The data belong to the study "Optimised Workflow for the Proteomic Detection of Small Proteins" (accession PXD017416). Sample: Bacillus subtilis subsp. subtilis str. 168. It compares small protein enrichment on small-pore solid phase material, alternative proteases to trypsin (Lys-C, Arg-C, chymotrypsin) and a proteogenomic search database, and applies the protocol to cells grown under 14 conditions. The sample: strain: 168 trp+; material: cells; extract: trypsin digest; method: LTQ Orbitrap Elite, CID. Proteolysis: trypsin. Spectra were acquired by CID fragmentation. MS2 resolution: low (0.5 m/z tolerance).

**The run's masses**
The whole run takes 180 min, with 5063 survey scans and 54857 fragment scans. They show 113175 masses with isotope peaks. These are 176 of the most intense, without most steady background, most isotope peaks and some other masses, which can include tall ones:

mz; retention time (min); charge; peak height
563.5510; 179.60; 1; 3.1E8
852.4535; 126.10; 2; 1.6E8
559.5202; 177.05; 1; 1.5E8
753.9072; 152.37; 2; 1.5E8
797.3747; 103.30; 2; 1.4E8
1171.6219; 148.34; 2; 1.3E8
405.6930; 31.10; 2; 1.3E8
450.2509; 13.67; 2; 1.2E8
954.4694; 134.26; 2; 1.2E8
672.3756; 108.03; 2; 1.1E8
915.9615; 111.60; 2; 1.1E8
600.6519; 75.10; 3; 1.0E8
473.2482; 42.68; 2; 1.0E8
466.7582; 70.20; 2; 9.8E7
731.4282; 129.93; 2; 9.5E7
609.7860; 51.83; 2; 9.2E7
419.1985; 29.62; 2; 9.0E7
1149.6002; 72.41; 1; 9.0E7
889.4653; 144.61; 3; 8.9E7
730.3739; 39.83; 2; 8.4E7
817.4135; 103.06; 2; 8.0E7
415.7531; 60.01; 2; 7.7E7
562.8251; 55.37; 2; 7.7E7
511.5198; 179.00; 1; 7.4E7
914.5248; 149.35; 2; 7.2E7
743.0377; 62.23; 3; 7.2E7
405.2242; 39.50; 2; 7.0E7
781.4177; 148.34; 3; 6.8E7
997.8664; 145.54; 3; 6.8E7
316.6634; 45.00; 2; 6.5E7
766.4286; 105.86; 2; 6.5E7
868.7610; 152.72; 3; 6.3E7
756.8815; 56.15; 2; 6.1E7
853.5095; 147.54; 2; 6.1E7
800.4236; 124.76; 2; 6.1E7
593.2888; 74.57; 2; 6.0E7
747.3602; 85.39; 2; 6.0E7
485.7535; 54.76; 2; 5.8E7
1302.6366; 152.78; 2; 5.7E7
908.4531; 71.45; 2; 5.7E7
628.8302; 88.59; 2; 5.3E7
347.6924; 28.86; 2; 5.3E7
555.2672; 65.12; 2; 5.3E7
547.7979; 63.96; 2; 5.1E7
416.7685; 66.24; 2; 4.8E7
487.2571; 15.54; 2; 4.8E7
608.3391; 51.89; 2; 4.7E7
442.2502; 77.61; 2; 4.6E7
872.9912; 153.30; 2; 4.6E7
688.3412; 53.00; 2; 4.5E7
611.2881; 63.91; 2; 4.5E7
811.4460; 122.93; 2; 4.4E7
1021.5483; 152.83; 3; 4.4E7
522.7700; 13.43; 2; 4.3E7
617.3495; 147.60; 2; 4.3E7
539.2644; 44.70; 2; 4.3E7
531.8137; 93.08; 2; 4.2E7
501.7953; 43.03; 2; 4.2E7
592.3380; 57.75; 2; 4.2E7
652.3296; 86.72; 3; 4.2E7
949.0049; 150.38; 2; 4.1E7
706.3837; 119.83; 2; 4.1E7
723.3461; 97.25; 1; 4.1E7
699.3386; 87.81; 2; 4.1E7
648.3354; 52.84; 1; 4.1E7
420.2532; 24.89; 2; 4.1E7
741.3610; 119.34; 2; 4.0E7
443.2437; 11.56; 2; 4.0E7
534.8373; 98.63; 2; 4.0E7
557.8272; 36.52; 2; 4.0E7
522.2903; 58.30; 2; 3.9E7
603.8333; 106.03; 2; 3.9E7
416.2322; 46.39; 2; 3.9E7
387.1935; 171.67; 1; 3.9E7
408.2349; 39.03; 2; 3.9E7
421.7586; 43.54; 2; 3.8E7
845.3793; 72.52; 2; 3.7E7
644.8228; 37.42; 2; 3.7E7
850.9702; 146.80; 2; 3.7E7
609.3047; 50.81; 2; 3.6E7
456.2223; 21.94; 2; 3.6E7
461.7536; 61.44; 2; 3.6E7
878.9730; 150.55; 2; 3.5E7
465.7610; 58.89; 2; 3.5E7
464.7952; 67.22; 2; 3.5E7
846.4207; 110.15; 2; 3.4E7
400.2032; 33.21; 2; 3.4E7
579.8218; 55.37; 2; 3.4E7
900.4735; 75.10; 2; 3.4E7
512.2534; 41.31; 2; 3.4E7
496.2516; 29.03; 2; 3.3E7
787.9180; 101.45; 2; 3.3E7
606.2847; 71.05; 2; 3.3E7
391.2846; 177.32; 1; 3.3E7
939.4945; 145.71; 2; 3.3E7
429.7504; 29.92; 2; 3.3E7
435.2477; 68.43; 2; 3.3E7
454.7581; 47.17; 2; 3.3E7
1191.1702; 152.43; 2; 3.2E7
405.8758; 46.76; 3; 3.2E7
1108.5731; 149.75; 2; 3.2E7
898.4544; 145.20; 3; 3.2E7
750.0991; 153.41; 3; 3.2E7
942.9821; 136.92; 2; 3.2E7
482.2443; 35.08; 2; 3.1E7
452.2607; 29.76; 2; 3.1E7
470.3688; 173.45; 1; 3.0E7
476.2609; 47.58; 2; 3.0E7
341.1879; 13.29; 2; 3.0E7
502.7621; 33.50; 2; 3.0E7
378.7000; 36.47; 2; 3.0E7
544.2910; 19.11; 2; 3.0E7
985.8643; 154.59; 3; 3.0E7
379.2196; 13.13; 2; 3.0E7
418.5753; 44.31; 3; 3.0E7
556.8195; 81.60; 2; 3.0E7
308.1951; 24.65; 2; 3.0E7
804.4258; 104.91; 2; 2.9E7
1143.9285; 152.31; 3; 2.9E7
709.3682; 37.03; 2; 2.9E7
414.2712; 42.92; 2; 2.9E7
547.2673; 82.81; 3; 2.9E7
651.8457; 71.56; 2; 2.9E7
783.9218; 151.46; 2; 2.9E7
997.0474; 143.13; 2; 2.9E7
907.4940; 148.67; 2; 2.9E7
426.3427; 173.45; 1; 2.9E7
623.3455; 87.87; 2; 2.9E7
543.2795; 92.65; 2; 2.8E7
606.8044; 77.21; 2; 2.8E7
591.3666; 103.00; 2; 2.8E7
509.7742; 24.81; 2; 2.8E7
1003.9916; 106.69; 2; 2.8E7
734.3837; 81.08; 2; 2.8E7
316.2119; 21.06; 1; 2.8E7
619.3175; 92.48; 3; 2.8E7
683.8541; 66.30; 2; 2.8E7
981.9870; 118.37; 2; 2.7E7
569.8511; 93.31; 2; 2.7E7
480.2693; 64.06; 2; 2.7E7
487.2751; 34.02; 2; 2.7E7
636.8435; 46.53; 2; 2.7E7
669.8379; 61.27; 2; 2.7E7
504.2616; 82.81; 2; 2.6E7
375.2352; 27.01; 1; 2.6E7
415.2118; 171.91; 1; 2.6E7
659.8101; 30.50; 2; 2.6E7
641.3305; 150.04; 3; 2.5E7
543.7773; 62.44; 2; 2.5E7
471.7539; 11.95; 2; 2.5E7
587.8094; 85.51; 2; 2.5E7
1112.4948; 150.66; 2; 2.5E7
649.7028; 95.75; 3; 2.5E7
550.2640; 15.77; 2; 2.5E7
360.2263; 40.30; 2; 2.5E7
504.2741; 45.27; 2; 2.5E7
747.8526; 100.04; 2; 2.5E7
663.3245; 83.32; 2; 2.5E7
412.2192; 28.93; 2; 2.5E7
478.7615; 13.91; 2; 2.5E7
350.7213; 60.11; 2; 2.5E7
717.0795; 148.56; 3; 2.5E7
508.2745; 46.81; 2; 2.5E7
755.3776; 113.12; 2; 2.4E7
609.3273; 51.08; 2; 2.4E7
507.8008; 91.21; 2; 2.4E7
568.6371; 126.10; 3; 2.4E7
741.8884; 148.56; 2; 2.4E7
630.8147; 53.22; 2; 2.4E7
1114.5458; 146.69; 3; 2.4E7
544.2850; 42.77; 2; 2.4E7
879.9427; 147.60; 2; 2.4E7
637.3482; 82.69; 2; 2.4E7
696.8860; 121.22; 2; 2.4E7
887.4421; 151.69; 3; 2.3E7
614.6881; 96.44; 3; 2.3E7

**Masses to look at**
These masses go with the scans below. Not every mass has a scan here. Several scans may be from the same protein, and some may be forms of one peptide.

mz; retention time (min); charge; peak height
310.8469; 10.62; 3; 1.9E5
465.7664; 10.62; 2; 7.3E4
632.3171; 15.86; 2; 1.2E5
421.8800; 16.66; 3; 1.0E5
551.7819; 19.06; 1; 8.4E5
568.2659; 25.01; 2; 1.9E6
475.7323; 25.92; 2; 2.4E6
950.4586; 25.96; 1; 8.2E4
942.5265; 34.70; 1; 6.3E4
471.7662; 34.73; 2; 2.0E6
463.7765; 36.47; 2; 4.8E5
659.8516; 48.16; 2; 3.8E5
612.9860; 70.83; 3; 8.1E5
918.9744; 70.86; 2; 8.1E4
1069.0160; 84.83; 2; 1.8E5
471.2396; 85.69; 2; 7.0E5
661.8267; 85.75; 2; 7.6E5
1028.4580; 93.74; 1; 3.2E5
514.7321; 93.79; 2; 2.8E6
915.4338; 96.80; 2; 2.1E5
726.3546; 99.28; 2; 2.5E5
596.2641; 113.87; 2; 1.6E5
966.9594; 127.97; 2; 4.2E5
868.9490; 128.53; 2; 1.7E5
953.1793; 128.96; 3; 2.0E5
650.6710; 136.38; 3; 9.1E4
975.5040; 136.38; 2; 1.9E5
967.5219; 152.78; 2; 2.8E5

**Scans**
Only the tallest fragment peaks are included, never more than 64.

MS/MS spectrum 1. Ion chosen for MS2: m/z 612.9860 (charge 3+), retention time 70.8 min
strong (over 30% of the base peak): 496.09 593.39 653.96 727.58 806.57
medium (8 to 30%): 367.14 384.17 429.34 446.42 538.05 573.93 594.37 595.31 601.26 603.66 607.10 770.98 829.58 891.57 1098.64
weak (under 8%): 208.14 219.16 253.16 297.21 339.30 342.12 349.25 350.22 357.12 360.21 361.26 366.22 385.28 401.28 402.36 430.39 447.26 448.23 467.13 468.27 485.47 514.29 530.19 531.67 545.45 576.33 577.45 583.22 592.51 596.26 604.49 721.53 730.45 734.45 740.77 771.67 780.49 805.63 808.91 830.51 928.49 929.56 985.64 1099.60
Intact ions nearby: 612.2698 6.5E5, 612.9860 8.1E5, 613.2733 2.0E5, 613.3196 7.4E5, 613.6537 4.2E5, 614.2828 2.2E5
What it could be:
1) QPASFC[+57.0215]GVVGLKPTYGR (prob. 99%)
Source protein: Glutamyl-tRNA(Gln) amidotransferase subunit A (gatA, O06491)
Peak labels:
- 208.14: b2-H2O
- 366.22: b4-H2O
- 367.14: b4-NH3
- 384.17: b4
- 446.42: y8^2+
- 496.09: y9^2+ or y4
- 538.05: y15^3+
- 545.45: y10^2+
- 573.93: y11^2+
- 576.33: y5-NH3
- 593.39: y5
- 594.37: y5 isotope
- 607.10: parent-H2O^3+
- 653.96: y12^2+
- 721.53: y6
- 727.58: y13^2+
- 730.45: b7-H2O
- 770.98: y14^2+
- 806.57: y15^2+
- 891.57: y8
- 1098.64: b11-H2O

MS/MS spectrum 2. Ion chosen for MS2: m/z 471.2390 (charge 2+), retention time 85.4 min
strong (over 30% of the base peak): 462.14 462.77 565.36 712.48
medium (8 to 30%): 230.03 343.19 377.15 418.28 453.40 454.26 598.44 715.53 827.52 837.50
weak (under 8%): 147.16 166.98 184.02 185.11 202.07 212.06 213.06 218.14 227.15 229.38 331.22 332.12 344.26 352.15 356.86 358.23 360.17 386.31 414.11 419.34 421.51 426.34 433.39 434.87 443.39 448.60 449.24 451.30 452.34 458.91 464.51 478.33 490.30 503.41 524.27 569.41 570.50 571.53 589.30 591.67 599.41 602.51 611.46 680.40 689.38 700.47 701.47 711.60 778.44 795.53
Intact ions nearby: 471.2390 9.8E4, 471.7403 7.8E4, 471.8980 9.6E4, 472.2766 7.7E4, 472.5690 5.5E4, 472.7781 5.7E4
What it could be:
1) NDFFSLAK (prob. 99%)
Source protein: Response regulator aspartate phosphatase B (rapB, P70962)
Peak labels:
- 147.16: y1
- 202.07: a2
- 212.06: b2-H2O
- 218.14: y2
- 230.03: b2
- 331.22: y3
- 360.17: b3-NH3
- 377.15: b3
- 418.28: y4
- 419.34: y4 isotope
- 462.14: parent-H2O^2+
- 524.27: b4
- 565.36: y5
- 712.48: y6
- 778.44: b7-NH3
- 795.53: b7
- 827.52: y7

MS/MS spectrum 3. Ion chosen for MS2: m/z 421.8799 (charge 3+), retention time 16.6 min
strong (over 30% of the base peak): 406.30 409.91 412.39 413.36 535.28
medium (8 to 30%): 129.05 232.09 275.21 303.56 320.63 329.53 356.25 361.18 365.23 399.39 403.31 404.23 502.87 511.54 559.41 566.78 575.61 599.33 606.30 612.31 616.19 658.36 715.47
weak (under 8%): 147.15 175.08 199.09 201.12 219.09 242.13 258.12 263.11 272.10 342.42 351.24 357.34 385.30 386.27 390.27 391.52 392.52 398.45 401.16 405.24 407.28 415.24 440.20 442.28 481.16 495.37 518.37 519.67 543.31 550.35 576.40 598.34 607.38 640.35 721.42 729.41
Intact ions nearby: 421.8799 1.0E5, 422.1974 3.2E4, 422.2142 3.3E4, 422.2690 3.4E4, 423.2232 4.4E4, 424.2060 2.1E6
What it could be:
1) IKAETDAEMQK (prob. 99%)
Source protein: Uncharacterized protein YhdX (yhdX, O07593)
Peak labels:
- 129.05: y1-H2O
- 147.15: y1
- 242.13: b2
- 275.21: y2
- 303.56: y5^2+
- 329.53: b6^2+
- 356.25: b7-H2O^2+
- 361.18: y6^2+
- 365.23: b7^2+
- 406.30: y3
- 407.28: y3 isotope
- 442.28: b4
- 495.37: b9^2+
- 502.87: y9-H2O^2+
- 535.28: y4
- 543.31: b5
- 559.41: b10^2+
- 575.61: y10^2+
- 606.30: y5
- 607.38: y5 isotope
- 658.36: b6
- 721.42: y6
- 729.41: b7

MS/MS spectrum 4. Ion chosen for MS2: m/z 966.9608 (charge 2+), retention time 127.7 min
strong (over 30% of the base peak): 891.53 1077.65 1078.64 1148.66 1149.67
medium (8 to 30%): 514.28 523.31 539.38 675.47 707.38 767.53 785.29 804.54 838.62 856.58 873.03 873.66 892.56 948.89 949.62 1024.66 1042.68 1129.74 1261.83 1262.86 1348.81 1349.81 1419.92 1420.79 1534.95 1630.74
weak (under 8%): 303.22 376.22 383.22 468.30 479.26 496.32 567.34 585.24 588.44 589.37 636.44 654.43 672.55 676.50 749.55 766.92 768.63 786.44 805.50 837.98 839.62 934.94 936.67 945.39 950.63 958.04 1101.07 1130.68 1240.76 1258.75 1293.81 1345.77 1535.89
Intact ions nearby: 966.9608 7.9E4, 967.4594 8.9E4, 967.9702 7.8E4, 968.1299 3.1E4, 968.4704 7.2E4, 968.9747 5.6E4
What it could be:
1) MGPLDASIAWSESGLDGAR (prob. 99%)
Source protein: Leucine--tRNA ligase (leuS, P36430)
Peak labels:
- 303.22: y3
- 496.32: b5-H2O
- 514.28: b5
- 539.38: y10^2+
- 567.34: b6-H2O
- 588.44: y6
- 654.43: b7-H2O
- 672.55: b7
- 675.47: y7
- 676.50: y7 isotope
- 767.53: b8-H2O
- 768.63: b8-H2O isotope
- 804.54: y8
- 805.50: y8 isotope
- 838.62: b9-H2O
- 839.62: b9-H2O isotope
- 856.58: b9
- 873.03: y17^2+
- 891.53: y9
- 892.56: y9 isotope
- 958.04: parent-H2O^2+
- 1024.66: b10-H2O
- 1042.68: b10
- 1077.65: y10
- 1078.64: y10 isotope
- 1129.74: b11
- 1148.66: y11
- 1149.67: y11 isotope
- 1240.76: b12-H2O
- 1258.75: b12
- 1261.83: y12
- 1262.86: y12 isotope
- 1345.77: b13
- 1348.81: y13
- 1349.81: y13 isotope
- 1419.92: y14
- 1420.79: y14 isotope
- 1534.95: y15
- 1535.89: y15 isotope

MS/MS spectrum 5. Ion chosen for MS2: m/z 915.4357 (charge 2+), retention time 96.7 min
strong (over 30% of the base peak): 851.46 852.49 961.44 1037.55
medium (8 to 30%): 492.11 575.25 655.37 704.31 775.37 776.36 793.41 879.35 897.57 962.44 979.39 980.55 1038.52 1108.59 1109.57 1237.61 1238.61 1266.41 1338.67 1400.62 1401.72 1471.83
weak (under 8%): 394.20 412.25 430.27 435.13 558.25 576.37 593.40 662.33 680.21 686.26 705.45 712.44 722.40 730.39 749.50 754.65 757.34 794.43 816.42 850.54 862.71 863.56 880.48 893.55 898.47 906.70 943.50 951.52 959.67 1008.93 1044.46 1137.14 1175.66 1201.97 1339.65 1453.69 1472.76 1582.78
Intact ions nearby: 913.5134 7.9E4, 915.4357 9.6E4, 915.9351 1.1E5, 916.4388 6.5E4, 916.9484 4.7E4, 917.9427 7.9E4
What it could be:
1) SGTIAYEAWPVYDETK (prob. 99%)
Source protein: Leucine--tRNA ligase (leuS, P36430)
Peak labels:
- 412.25: b5-H2O
- 430.27: b5
- 492.11: y4
- 575.25: b6-H2O
- 576.37: b6-H2O isotope
- 593.40: b6
- 655.37: y5
- 704.31: b7-H2O
- 705.45: b7-H2O isotope
- 722.40: b7
- 775.37: b8-H2O
- 776.36: b8-H2O isotope
- 793.41: b8
- 794.43: b8 isotope
- 851.46: y7
- 852.49: y7 isotope
- 951.52: a9
- 961.44: b9-H2O
- 962.44: b9-H2O isotope
- 979.39: b9
- 980.55: b9 isotope
- 1037.55: y8
- 1038.52: y8 isotope
- 1108.59: y9
- 1109.57: y9 isotope
- 1175.66: b11
- 1237.61: y10
- 1238.61: y10 isotope
- 1338.67: b12
- 1339.65: b12 isotope
- 1400.62: y11
- 1401.72: y11 isotope
- 1471.83: y12
- 1472.76: y12 isotope
- 1582.78: b14

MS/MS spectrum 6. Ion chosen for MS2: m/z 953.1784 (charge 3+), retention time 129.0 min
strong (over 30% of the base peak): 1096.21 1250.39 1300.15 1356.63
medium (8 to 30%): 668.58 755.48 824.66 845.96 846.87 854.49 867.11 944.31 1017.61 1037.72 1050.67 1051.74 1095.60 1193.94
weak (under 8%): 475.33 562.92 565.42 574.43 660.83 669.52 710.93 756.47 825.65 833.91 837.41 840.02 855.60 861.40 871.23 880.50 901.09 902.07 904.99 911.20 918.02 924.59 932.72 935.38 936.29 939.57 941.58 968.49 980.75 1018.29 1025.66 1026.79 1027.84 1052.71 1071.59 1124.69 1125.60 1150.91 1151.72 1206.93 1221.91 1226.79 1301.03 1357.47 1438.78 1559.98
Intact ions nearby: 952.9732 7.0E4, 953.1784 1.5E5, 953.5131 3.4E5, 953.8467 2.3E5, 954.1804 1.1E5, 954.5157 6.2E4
What it could be:
1) RGDVYFADLSPVVGSEQGGVRPVLVIQ (prob. 99%)
Source protein: Endoribonuclease EndoA (ndoA, P96622)
Peak labels:
- 562.92: b10^2+
- 668.58: y6
- 669.52: y6 isotope
- 824.66: y7
- 825.65: y7 isotope
- 867.11: b25^3+
- 924.59: b8
- 939.57: b18^2+
- 980.75: y9
- 1017.61: b20^2+
- 1037.72: y10 or b9
- 1095.60: b21^2+
- 1124.69: b10
- 1193.94: b23^2+
- 1250.39: b24^2+
- 1300.15: b25^2+
- 1356.63: b26^2+
- 1438.78: y14

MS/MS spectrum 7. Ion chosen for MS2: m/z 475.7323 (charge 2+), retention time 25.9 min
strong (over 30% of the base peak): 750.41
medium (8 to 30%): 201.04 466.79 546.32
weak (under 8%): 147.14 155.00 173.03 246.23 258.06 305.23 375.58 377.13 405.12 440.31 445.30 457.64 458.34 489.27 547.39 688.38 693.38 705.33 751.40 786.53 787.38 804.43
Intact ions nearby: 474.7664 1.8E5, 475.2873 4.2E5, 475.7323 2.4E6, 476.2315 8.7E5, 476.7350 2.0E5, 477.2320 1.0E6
What it could be:
1) AEGFGNEVK (prob. 99%)
Source protein: Glutamyl-tRNA(Gln) amidotransferase subunit A (gatA, O06491)
Peak labels:
- 147.14: y1
- 173.03: a2
- 201.04: b2
- 246.23: y2
- 258.06: b3
- 377.13: a4
- 405.12: b4
- 440.31: y8^2+
- 466.79: parent-H2O^2+
- 489.27: y4
- 546.32: y5
- 547.39: y5 isotope
- 688.38: b7-NH3
- 693.38: y6
- 705.33: b7
- 750.41: y7
- 751.40: y7 isotope
- 787.38: b8-NH3
- 804.43: b8

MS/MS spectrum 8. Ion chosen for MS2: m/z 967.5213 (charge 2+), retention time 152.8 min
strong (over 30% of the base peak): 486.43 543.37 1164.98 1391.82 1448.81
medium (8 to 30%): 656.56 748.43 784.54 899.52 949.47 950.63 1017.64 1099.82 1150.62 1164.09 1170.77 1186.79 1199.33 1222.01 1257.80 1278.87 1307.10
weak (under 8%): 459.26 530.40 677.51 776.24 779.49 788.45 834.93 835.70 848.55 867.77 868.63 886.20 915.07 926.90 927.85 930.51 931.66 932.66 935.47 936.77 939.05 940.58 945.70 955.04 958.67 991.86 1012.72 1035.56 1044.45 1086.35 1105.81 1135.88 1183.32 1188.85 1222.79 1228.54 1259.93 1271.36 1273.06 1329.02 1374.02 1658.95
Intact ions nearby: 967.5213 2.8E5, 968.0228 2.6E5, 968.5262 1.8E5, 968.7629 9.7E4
What it could be:
1) [+26.0157]-YGLVAFASSLDQIGPITR (prob. 90%)
Source protein: Glutamyl-tRNA(Gln) amidotransferase subunit A (gatA, O06491)
Peak labels:
- 459.26: b4
- 486.43: y4
- 530.40: b5
- 543.37: y5
- 656.56: y6
- 677.51: b6
- 748.43: b7
- 784.54: y7
- 899.52: y8
- 958.67: parent-H2O^2+
- 1012.72: y9
- 1017.64: b10-H2O
- 1035.56: b10
- 1099.82: y10
- 1150.62: b11
- 1186.79: y11
- 1257.80: y12
- 1278.87: b12
- 1391.82: b13
- 1448.81: b14
- 1658.95: b16

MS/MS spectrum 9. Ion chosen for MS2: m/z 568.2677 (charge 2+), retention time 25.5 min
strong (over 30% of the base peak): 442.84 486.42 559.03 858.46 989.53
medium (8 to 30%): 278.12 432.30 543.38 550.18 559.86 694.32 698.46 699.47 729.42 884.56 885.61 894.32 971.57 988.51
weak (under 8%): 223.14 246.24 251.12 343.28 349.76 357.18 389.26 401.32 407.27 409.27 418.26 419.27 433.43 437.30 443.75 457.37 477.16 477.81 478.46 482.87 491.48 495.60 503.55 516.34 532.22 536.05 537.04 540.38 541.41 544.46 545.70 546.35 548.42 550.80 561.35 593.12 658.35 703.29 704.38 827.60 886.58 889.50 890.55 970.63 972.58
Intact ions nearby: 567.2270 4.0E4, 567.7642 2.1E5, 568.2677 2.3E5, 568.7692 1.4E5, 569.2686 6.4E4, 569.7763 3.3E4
Relative to scan 3, the neutral mass is about 128.10 Da lighter. Recurring here: scan 3's b5, b6 and b7. Shifted by that mass: that scan's y3 to 278.12 (y2 here), y4 to 407.27 (y3 here).
What it could be:
1) IKAETDAEMQ (prob. 95%)
Source protein: Uncharacterized protein YhdX (yhdX, O07593)
Peak labels:
- 278.12: y2
- 389.26: y3-H2O
- 407.27: y3
- 486.42: b9-H2O^2+
- 543.38: b5
- 559.03: parent-H2O^2+
- 658.35: b6
- 694.32: y6
- 729.42: b7
- 858.46: b8
- 894.32: y8
- 971.57: b9-H2O
- 989.53: b9

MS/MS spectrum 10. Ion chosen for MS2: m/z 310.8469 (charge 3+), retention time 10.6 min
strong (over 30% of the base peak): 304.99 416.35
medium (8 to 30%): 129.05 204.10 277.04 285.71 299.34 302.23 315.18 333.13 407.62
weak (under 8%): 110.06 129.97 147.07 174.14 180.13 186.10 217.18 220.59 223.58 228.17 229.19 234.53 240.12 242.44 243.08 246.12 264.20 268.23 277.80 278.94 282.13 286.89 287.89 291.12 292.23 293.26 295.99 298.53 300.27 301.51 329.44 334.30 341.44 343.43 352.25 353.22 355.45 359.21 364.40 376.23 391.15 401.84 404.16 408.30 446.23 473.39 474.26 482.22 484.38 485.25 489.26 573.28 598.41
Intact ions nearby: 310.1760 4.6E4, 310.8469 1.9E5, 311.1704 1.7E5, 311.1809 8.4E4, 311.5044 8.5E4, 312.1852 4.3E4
What it could be:
1) VKEQLEGK (prob. 99%)
Source protein: Leucine--tRNA ligase (leuS, P36430)
Peak labels:
- 129.05: y1-H2O
- 147.07: y1
- 204.10: y2
- 223.58: y4^2+
- 228.17: b2
- 304.99: parent-H2O^3+
- 315.18: y3-H2O
- 333.13: y3
- 352.25: y6^2+
- 407.62: y7-H2O^2+ or y7-NH3^2+
- 416.35: y7^2+
- 446.23: y4
- 485.25: b4

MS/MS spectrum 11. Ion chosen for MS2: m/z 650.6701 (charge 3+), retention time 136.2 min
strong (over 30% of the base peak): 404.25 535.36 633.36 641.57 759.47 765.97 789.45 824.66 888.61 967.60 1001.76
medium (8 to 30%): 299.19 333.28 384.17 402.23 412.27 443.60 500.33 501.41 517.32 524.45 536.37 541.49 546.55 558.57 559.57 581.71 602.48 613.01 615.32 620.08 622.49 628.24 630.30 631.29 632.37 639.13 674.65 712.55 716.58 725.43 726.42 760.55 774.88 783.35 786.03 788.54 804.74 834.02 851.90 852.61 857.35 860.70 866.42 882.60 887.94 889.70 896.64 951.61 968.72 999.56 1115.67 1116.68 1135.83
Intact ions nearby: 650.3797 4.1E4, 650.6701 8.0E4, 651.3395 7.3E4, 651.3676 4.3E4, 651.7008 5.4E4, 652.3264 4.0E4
What it could be:
1) [+57.0215]-ILENFDPIYDATVVQR (prob. 65%)
Source protein: Glutamyl-tRNA(Gln) amidotransferase subunit A (gatA, O06491), if the peptide is right
Peak labels:
- 402.23: y3
- 500.33: b8^2+
- 501.41: y4
- 581.71: y10^2+ or b9^2+
- 602.48: y5
- 639.13: y11^2+
- 712.55: y12^2+
- 716.58: b12-H2O^2+
- 725.43: b12^2+
- 765.97: b13-H2O^2+
- 774.88: b13^2+
- 788.54: y7
- 789.45: b6
- 824.66: b14^2+
- 834.02: y14^2+
- 888.61: b15^2+
- 951.61: y8
- 999.56: b8

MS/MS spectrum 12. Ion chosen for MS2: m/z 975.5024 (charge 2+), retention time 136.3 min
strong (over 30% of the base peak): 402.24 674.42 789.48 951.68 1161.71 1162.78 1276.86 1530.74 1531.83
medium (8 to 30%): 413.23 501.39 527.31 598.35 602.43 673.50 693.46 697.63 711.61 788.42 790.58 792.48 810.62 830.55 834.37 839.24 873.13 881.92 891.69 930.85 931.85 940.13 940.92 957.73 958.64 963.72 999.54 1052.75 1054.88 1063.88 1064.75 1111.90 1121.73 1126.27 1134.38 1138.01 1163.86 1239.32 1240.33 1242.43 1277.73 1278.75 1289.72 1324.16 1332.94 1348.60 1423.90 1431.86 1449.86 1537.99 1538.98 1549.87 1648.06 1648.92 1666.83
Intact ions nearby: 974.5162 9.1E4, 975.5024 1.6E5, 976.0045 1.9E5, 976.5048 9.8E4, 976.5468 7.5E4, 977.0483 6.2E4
What it could be:
1) [+57.0215]-ILENFDPIYDATVVQR (prob. 75%)
Source protein: Glutamyl-tRNA(Gln) amidotransferase subunit A (gatA, O06491), if the peptide is right
Peak labels:
- 402.24: y3
- 413.23: b3
- 501.39: y4
- 527.31: b4
- 602.43: y5
- 673.50: y6
- 674.42: b5
- 788.42: y7
- 789.48: b6
- 790.58: b6 isotope
- 951.68: y8
- 999.54: b8
- 1161.71: y10
- 1162.78: y10 isotope
- 1276.86: y11
- 1348.60: b11
- 1423.90: y12
- 1431.86: b12-H2O
- 1449.86: b12
- 1530.74: b13-H2O
- 1531.83: b13-H2O isotope
- 1537.99: y13
- 1538.98: y13 isotope
- 1648.06: b14
- 1648.92: b14 isotope
- 1666.83: y14

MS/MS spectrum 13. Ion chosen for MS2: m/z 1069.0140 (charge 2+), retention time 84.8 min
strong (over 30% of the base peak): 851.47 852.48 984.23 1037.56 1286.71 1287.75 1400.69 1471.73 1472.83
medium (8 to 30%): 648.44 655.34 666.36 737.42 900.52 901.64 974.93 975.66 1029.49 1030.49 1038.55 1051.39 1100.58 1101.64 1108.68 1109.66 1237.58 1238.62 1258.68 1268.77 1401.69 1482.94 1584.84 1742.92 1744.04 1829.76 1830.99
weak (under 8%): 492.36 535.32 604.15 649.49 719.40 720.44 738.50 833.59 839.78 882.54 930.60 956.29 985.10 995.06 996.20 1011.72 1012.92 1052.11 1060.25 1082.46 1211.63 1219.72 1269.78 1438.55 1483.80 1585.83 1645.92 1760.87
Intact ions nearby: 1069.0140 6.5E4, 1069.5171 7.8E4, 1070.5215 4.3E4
Compared with scan 5, the neutral mass is about 307.16 Da heavier. The peaks in common include that scan's y4, y5, y7, y8, y9, y10, y11 and y12. Moved by the same mass: scan 5's b5 to 737.42 (b8 here), b6 to 900.52 (b9 here), b7 to 1029.49 (b10 here), b8 to 1100.58 (b11 here), b9 to 1286.71 (b12 here).
What it could be:
1) LGHSGTIAYEAWPVYDETK (prob. 99%)
Source protein: Leucine--tRNA ligase (leuS, P36430)
Peak labels:
- 492.36: y4
- 535.32: b6-H2O
- 648.44: b7-H2O
- 649.49: b7-H2O isotope
- 655.34: y5
- 666.36: b7
- 719.40: b8-H2O
- 737.42: b8
- 738.50: b8 isotope
- 833.59: y7-H2O
- 851.47: y7
- 852.48: y7 isotope
- 882.54: b9-H2O
- 900.52: b9
- 901.64: b9 isotope
- 984.23: y17^2+
- 1029.49: b10
- 1030.49: b10 isotope
- 1037.56: y8
- 1038.55: y8 isotope
- 1060.25: parent-H2O^2+
- 1082.46: b11-H2O
- 1100.58: b11
- 1101.64: b11 isotope
- 1108.68: y9
- 1109.66: y9 isotope
- 1219.72: y10-H2O
- 1237.58: y10
- 1238.62: y10 isotope
- 1258.68: a12
- 1268.77: b12-H2O
- 1269.78: b12-H2O isotope
- 1286.71: b12
- 1287.75: b12 isotope
- 1400.69: y11
- 1401.69: y11 isotope
- 1471.73: y12
- 1472.83: y12 isotope
- 1584.84: y13
- 1585.83: y13 isotope
- 1645.92: b15
- 1742.92: y15
- 1760.87: b16
- 1829.76: y16

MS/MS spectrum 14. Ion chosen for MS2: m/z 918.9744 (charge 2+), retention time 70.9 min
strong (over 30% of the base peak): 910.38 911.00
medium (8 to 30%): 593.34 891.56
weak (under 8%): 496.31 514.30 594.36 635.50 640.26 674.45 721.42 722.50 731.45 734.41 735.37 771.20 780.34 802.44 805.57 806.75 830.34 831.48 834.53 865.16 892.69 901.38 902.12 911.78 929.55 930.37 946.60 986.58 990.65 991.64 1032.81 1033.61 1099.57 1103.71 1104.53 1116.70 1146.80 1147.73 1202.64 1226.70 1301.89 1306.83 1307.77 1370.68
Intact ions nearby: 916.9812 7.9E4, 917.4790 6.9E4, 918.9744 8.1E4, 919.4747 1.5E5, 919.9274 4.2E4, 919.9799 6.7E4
Same neutral mass as scan 1, in a different charge state and at about the same time. The peaks in common include that scan's y5, y6 and y8.
What it could be:
1) QPASFC[+57.0215]GVVGLKPTYGR (prob. 99%)
Source protein: Glutamyl-tRNA(Gln) amidotransferase subunit A (gatA, O06491)
Peak labels:
- 496.31: y4
- 593.34: y5
- 594.36: y5 isotope
- 721.42: y6
- 722.50: y6 isotope
- 731.45: b7-NH3
- 830.34: b8-NH3
- 831.48: b8-NH3 isotope
- 834.53: y7
- 891.56: y8
- 892.69: y8 isotope
- 910.38: parent-H2O^2+
- 929.55: b9-NH3
- 930.37: b9-NH3 isotope
- 986.58: b10-NH3
- 990.65: y9
- 991.64: y9 isotope
- 1099.57: b11-NH3
- 1306.83: y12

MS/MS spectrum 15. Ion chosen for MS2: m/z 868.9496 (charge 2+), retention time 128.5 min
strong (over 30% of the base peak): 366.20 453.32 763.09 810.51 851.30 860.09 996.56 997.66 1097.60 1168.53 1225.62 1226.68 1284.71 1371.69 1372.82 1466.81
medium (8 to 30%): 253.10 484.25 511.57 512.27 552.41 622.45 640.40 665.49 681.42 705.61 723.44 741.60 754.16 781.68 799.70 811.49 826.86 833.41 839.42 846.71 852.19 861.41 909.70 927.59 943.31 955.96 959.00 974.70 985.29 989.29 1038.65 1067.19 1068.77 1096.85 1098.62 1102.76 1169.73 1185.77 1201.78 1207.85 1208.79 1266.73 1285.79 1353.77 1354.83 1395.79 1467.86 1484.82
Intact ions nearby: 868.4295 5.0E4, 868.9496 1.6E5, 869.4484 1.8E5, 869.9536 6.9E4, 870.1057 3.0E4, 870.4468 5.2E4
What it could be:
1) VLEGLGATWEEVSLPH (prob. 99%)
Source protein: Glutamyl-tRNA(Gln) amidotransferase subunit A (gatA, O06491)
Peak labels:
- 253.10: y2
- 366.20: y3
- 453.32: y4
- 512.27: b5
- 552.41: y5
- 622.45: b7-H2O
- 640.40: b7
- 681.42: y6
- 723.44: b8-H2O
- 741.60: b8
- 763.09: y14^2+
- 810.51: y7
- 811.49: y7 isotope
- 860.09: parent-H2O^2+
- 927.59: b9
- 996.56: y8
- 997.66: y8 isotope
- 1038.65: b10-H2O
- 1097.60: y9
- 1098.62: y9 isotope
- 1168.53: y10
- 1169.73: y10 isotope
- 1185.77: b11
- 1225.62: y11
- 1226.68: y11 isotope
- 1266.73: b12-H2O
- 1284.71: b12
- 1285.79: b12 isotope
- 1353.77: b13-H2O
- 1354.83: b13-H2O isotope
- 1371.69: b13
- 1372.82: b13 isotope
- 1395.79: y13
- 1466.81: b14-H2O
- 1467.86: b14-H2O isotope
- 1484.82: b14

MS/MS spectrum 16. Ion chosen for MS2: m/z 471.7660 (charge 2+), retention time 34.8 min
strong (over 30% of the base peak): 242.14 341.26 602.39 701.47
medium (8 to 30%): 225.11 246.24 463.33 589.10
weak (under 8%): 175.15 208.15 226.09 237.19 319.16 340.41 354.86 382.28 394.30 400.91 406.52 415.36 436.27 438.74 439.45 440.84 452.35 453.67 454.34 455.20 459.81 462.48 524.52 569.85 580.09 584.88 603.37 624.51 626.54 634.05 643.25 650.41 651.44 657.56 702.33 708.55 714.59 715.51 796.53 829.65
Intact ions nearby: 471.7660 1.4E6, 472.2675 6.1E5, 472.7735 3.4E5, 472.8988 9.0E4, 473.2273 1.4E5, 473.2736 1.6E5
What it could be:
1) LQVPADATK (prob. 99%)
Source protein: Leucine--tRNA ligase (leuS, P36430)
Peak labels:
- 225.11: b2-NH3
- 242.14: b2
- 319.16: y3
- 341.26: b3
- 415.36: y8^2+
- 602.39: y6
- 603.37: y6 isotope
- 701.47: y7
- 702.33: y7 isotope

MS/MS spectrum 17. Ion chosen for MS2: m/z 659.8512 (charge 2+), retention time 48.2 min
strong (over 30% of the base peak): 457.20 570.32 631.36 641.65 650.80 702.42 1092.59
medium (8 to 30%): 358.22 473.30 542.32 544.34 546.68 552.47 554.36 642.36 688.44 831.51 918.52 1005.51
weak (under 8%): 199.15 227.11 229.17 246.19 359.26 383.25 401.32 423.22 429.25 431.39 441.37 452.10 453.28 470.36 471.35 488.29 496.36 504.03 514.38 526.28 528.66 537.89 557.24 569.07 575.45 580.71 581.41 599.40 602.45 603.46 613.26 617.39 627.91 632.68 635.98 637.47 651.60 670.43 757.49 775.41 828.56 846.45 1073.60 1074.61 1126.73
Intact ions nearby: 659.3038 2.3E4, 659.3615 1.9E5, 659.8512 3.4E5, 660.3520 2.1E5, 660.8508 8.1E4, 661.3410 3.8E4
What it could be:
1) LLSSSEASANLAR (prob. 99%)
Source protein: Glutamyl-tRNA(Gln) amidotransferase subunit A (gatA, O06491)
Peak labels:
- 199.15: a2
- 229.17: y2-NH3
- 246.19: y2
- 359.26: y3
- 383.25: b4-H2O
- 401.32: b4
- 470.36: b5-H2O
- 473.30: y4
- 488.29: b5
- 526.28: y5-H2O
- 544.34: y5
- 546.68: y11^2+
- 599.40: b6-H2O
- 603.46: y12^2+
- 617.39: b6
- 631.36: y6
- 650.80: parent-H2O^2+
- 670.43: b7-H2O
- 688.44: b7
- 702.42: y7
- 757.49: b8-H2O
- 775.41: b8
- 831.51: y8
- 846.45: b9
- 918.52: y9
- 1005.51: y10
- 1073.60: b11
- 1092.59: y11

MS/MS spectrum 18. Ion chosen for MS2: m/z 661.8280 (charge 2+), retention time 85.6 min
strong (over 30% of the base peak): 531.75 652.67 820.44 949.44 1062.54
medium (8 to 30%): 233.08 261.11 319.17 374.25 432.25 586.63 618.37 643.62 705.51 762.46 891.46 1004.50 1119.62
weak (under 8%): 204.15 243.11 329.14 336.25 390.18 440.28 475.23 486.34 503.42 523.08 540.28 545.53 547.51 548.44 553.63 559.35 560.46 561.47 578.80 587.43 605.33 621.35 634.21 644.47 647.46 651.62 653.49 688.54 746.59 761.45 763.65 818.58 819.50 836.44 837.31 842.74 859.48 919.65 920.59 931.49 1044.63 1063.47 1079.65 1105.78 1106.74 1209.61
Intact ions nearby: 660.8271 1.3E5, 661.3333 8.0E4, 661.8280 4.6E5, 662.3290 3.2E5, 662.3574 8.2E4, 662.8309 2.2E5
What it could be:
1) LFIEDSGELN[+0.9840]GK (prob. 99%)
Source protein: Leucine--tRNA ligase (leuS, P36430)
Peak labels:
- 204.15: y2
- 233.08: a2
- 243.11: b2-H2O
- 261.11: b2
- 319.17: y3
- 374.25: b3
- 432.25: y4
- 503.42: b4
- 531.75: y10^2+
- 561.47: y5
- 605.33: y11^2+
- 618.37: b5 or y6
- 652.67: parent-H2O^2+
- 705.51: y7 or b6
- 762.46: b7
- 763.65: b7 isotope
- 820.44: y8
- 891.46: b8
- 931.49: y9-H2O
- 949.44: y9
- 1004.50: b9
- 1044.63: y10-H2O
- 1062.54: y10
- 1063.47: y10 isotope
- 1119.62: b10
- 1209.61: y11

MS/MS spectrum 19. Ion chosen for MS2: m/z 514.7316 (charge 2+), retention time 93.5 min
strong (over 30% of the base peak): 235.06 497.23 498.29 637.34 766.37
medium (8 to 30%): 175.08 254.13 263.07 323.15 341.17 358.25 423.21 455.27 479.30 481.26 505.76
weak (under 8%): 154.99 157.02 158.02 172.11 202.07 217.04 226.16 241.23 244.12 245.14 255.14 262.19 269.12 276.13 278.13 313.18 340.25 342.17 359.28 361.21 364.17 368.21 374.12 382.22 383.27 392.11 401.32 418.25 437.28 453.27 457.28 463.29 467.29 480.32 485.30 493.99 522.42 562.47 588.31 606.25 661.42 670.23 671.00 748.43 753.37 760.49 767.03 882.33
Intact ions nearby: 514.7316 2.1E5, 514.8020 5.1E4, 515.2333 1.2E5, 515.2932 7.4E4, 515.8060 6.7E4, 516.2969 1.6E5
What it could be:
1) DFEDVFEK (prob. 99%)
Source protein: Glutamyl-tRNA(Gln) amidotransferase subunit A (gatA, O06491)
Peak labels:
- 235.06: a2
- 245.14: b2-H2O
- 263.07: b2
- 276.13: y2
- 364.17: a3
- 374.12: b3-H2O
- 392.11: b3
- 423.21: y3
- 505.76: parent-H2O^2+
- 588.31: b5-H2O
- 606.25: b5
- 637.34: y5
- 748.43: y6-H2O
- 753.37: b6
- 766.37: y6
- 882.33: b7

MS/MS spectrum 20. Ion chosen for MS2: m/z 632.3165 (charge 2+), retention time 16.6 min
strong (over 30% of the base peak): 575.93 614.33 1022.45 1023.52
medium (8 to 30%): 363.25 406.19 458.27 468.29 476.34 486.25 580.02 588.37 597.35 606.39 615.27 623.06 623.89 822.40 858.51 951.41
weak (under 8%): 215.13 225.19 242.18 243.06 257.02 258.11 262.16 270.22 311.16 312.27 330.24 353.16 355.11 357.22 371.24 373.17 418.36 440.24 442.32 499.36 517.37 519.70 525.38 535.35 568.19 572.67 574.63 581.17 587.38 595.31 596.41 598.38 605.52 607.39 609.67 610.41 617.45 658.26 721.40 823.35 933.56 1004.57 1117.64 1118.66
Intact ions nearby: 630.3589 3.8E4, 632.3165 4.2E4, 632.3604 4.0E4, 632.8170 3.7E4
The same neutral mass as scan 3, in a different charge state and at about the same time. The peaks in common include that scan's b2, b4, b6, y3, y4, y5, y6 and y10^2+.
What it could be:
1) IKAETDAEMQK (prob. 99%)
Source protein: Uncharacterized protein YhdX (yhdX, O07593)
Peak labels:
- 225.19: b2-NH3
- 242.18: b2
- 258.11: y2-NH3
- 406.19: y3
- 442.32: b4
- 476.34: y8^2+
- 525.38: b5-H2O
- 535.35: y4
- 575.93: y10^2+
- 588.37: y5-H2O
- 606.39: y5
- 607.39: y5 isotope
- 658.26: b6
- 721.40: y6
- 822.40: y7
- 823.35: y7 isotope
- 858.51: b8
- 951.41: y8
- 1022.45: y9
- 1023.52: y9 isotope
- 1117.64: b10
- 1118.66: b10 isotope

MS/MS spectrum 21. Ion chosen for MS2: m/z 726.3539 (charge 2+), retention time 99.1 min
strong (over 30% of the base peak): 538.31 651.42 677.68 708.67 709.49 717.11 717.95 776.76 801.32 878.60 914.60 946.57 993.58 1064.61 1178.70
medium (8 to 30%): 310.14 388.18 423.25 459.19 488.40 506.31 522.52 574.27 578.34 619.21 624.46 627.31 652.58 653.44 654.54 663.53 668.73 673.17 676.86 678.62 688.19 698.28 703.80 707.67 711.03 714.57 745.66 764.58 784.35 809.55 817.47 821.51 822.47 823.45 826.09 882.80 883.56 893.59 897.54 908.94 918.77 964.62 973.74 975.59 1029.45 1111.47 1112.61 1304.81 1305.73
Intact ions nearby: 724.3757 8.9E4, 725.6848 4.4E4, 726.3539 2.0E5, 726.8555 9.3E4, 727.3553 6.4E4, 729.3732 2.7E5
What it could be:
1) [+57.0215]-TDNADNLIDLYK (prob. 70%)
Source protein: Glutamyl-tRNA(Gln) amidotransferase subunit A (gatA, O06491), if the peptide is right
Peak labels:
- 310.14: y2
- 388.18: b3
- 423.25: y3
- 459.19: b4
- 538.31: y4
- 574.27: b5
- 651.42: y5
- 652.58: y5 isotope
- 688.19: b6
- 717.11: parent-H2O^2+
- 764.58: y6
- 784.35: b7-NH3
- 801.32: b7
- 878.60: y7
- 914.60: b8
- 975.59: y8-H2O
- 993.58: y8
- 1029.45: b9
- 1064.61: y9
- 1178.70: y10
- 1305.73: b11

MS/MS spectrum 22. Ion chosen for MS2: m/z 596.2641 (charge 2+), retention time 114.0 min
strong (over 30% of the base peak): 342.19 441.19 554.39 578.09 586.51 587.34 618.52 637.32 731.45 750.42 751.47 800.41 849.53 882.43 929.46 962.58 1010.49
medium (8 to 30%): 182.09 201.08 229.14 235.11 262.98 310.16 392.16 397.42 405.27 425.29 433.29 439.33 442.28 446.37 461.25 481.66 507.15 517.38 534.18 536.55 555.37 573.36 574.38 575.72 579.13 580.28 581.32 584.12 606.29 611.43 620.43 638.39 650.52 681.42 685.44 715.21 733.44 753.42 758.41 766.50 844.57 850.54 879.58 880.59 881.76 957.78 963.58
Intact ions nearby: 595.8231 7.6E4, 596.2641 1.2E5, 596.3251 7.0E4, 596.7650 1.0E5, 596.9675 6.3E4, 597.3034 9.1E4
Against scan 19, the neutral mass is about 163.07 Da heavier. Shared peaks include that scan's b3, b5, b6 and b7. Moved by the same mass: that scan's y2 to 439.33 (y3 here), y5 to 800.41 (y6 here), y6 to 929.46 (y7 here).
What it could be:
1) DFEDVFEKY (prob. 99%)
Source protein: Glutamyl-tRNA(Gln) amidotransferase subunit A (gatA, O06491)
Peak labels:
- 182.09: y1
- 235.11: a2
- 310.16: y2
- 392.16: b3
- 439.33: y3
- 507.15: b4
- 606.29: b5
- 685.44: y5
- 753.42: b6
- 800.41: y6
- 882.43: b7
- 929.46: y7
- 1010.49: b8

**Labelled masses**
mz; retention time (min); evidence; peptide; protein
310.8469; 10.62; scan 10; VKEQLEGK; leuS
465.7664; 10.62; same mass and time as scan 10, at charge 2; VKEQLEGK; leuS
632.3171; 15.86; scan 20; IKAETDAEMQK; yhdX
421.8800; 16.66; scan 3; IKAETDAEMQK; yhdX
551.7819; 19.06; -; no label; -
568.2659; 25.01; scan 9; IKAETDAEMQ; yhdX
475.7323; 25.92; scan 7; AEGFGNEVK; gatA
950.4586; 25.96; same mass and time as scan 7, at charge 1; AEGFGNEVK; gatA
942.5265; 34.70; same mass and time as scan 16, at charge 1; LQVPADATK; leuS
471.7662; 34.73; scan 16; LQVPADATK; leuS
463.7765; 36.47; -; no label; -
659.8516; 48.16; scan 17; LLSSSEASANLAR; gatA
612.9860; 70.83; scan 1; QPASFC[+57.0215]GVVGLKPTYGR; gatA
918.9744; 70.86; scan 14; QPASFC[+57.0215]GVVGLKPTYGR; gatA
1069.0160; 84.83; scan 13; LGHSGTIAYEAWPVYDETK; leuS
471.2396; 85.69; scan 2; NDFFSLAK; rapB
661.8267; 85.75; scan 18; LFIEDSGELN[+0.9840]GK; leuS
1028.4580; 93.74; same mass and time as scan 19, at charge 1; DFEDVFEK; gatA
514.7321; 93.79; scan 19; DFEDVFEK; gatA
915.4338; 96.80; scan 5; SGTIAYEAWPVYDETK; leuS
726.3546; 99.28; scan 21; [+57.0215]-TDNADNLIDLYK (uncertain); gatA, if the peptide is right
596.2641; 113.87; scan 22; DFEDVFEKY; gatA
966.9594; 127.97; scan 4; MGPLDASIAWSESGLDGAR; leuS
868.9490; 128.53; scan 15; VLEGLGATWEEVSLPH; gatA
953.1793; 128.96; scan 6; RGDVYFADLSPVVGSEQGGVRPVLVIQ; ndoA
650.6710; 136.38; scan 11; [+57.0215]-ILENFDPIYDATVVQR (uncertain); gatA, if the peptide is right
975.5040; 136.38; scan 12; [+57.0215]-ILENFDPIYDATVVQR (uncertain); gatA, if the peptide is right
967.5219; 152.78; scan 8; [+26.0157]-YGLVAFASSLDQIGPITR; gatA

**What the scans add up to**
- Scans 1, 7, 8, 14, 15, 17, 19 and 22: 7 peptides of Glutamyl-tRNA(Gln) amidotransferase subunit A (gatA, O06491). These scans cover residues 181-197, 201-218, 286-301, 311-323, 348-356 and 388-396 of its 485 residues. Scans 11, 12 and 21 may belong here too.
- Scans 3, 9 and 20: 2 peptides of Uncharacterized protein YhdX (yhdX, O07593). These scans cover residues 12-22 of its 35 residues.
- Scans 4, 5, 10, 13, 16 and 18: 6 peptides of Leucine--tRNA ligase (leuS, P36430). These scans cover residues 606-624, 633-644, 720-738, 758-766 and 779-786 of its 804 residues.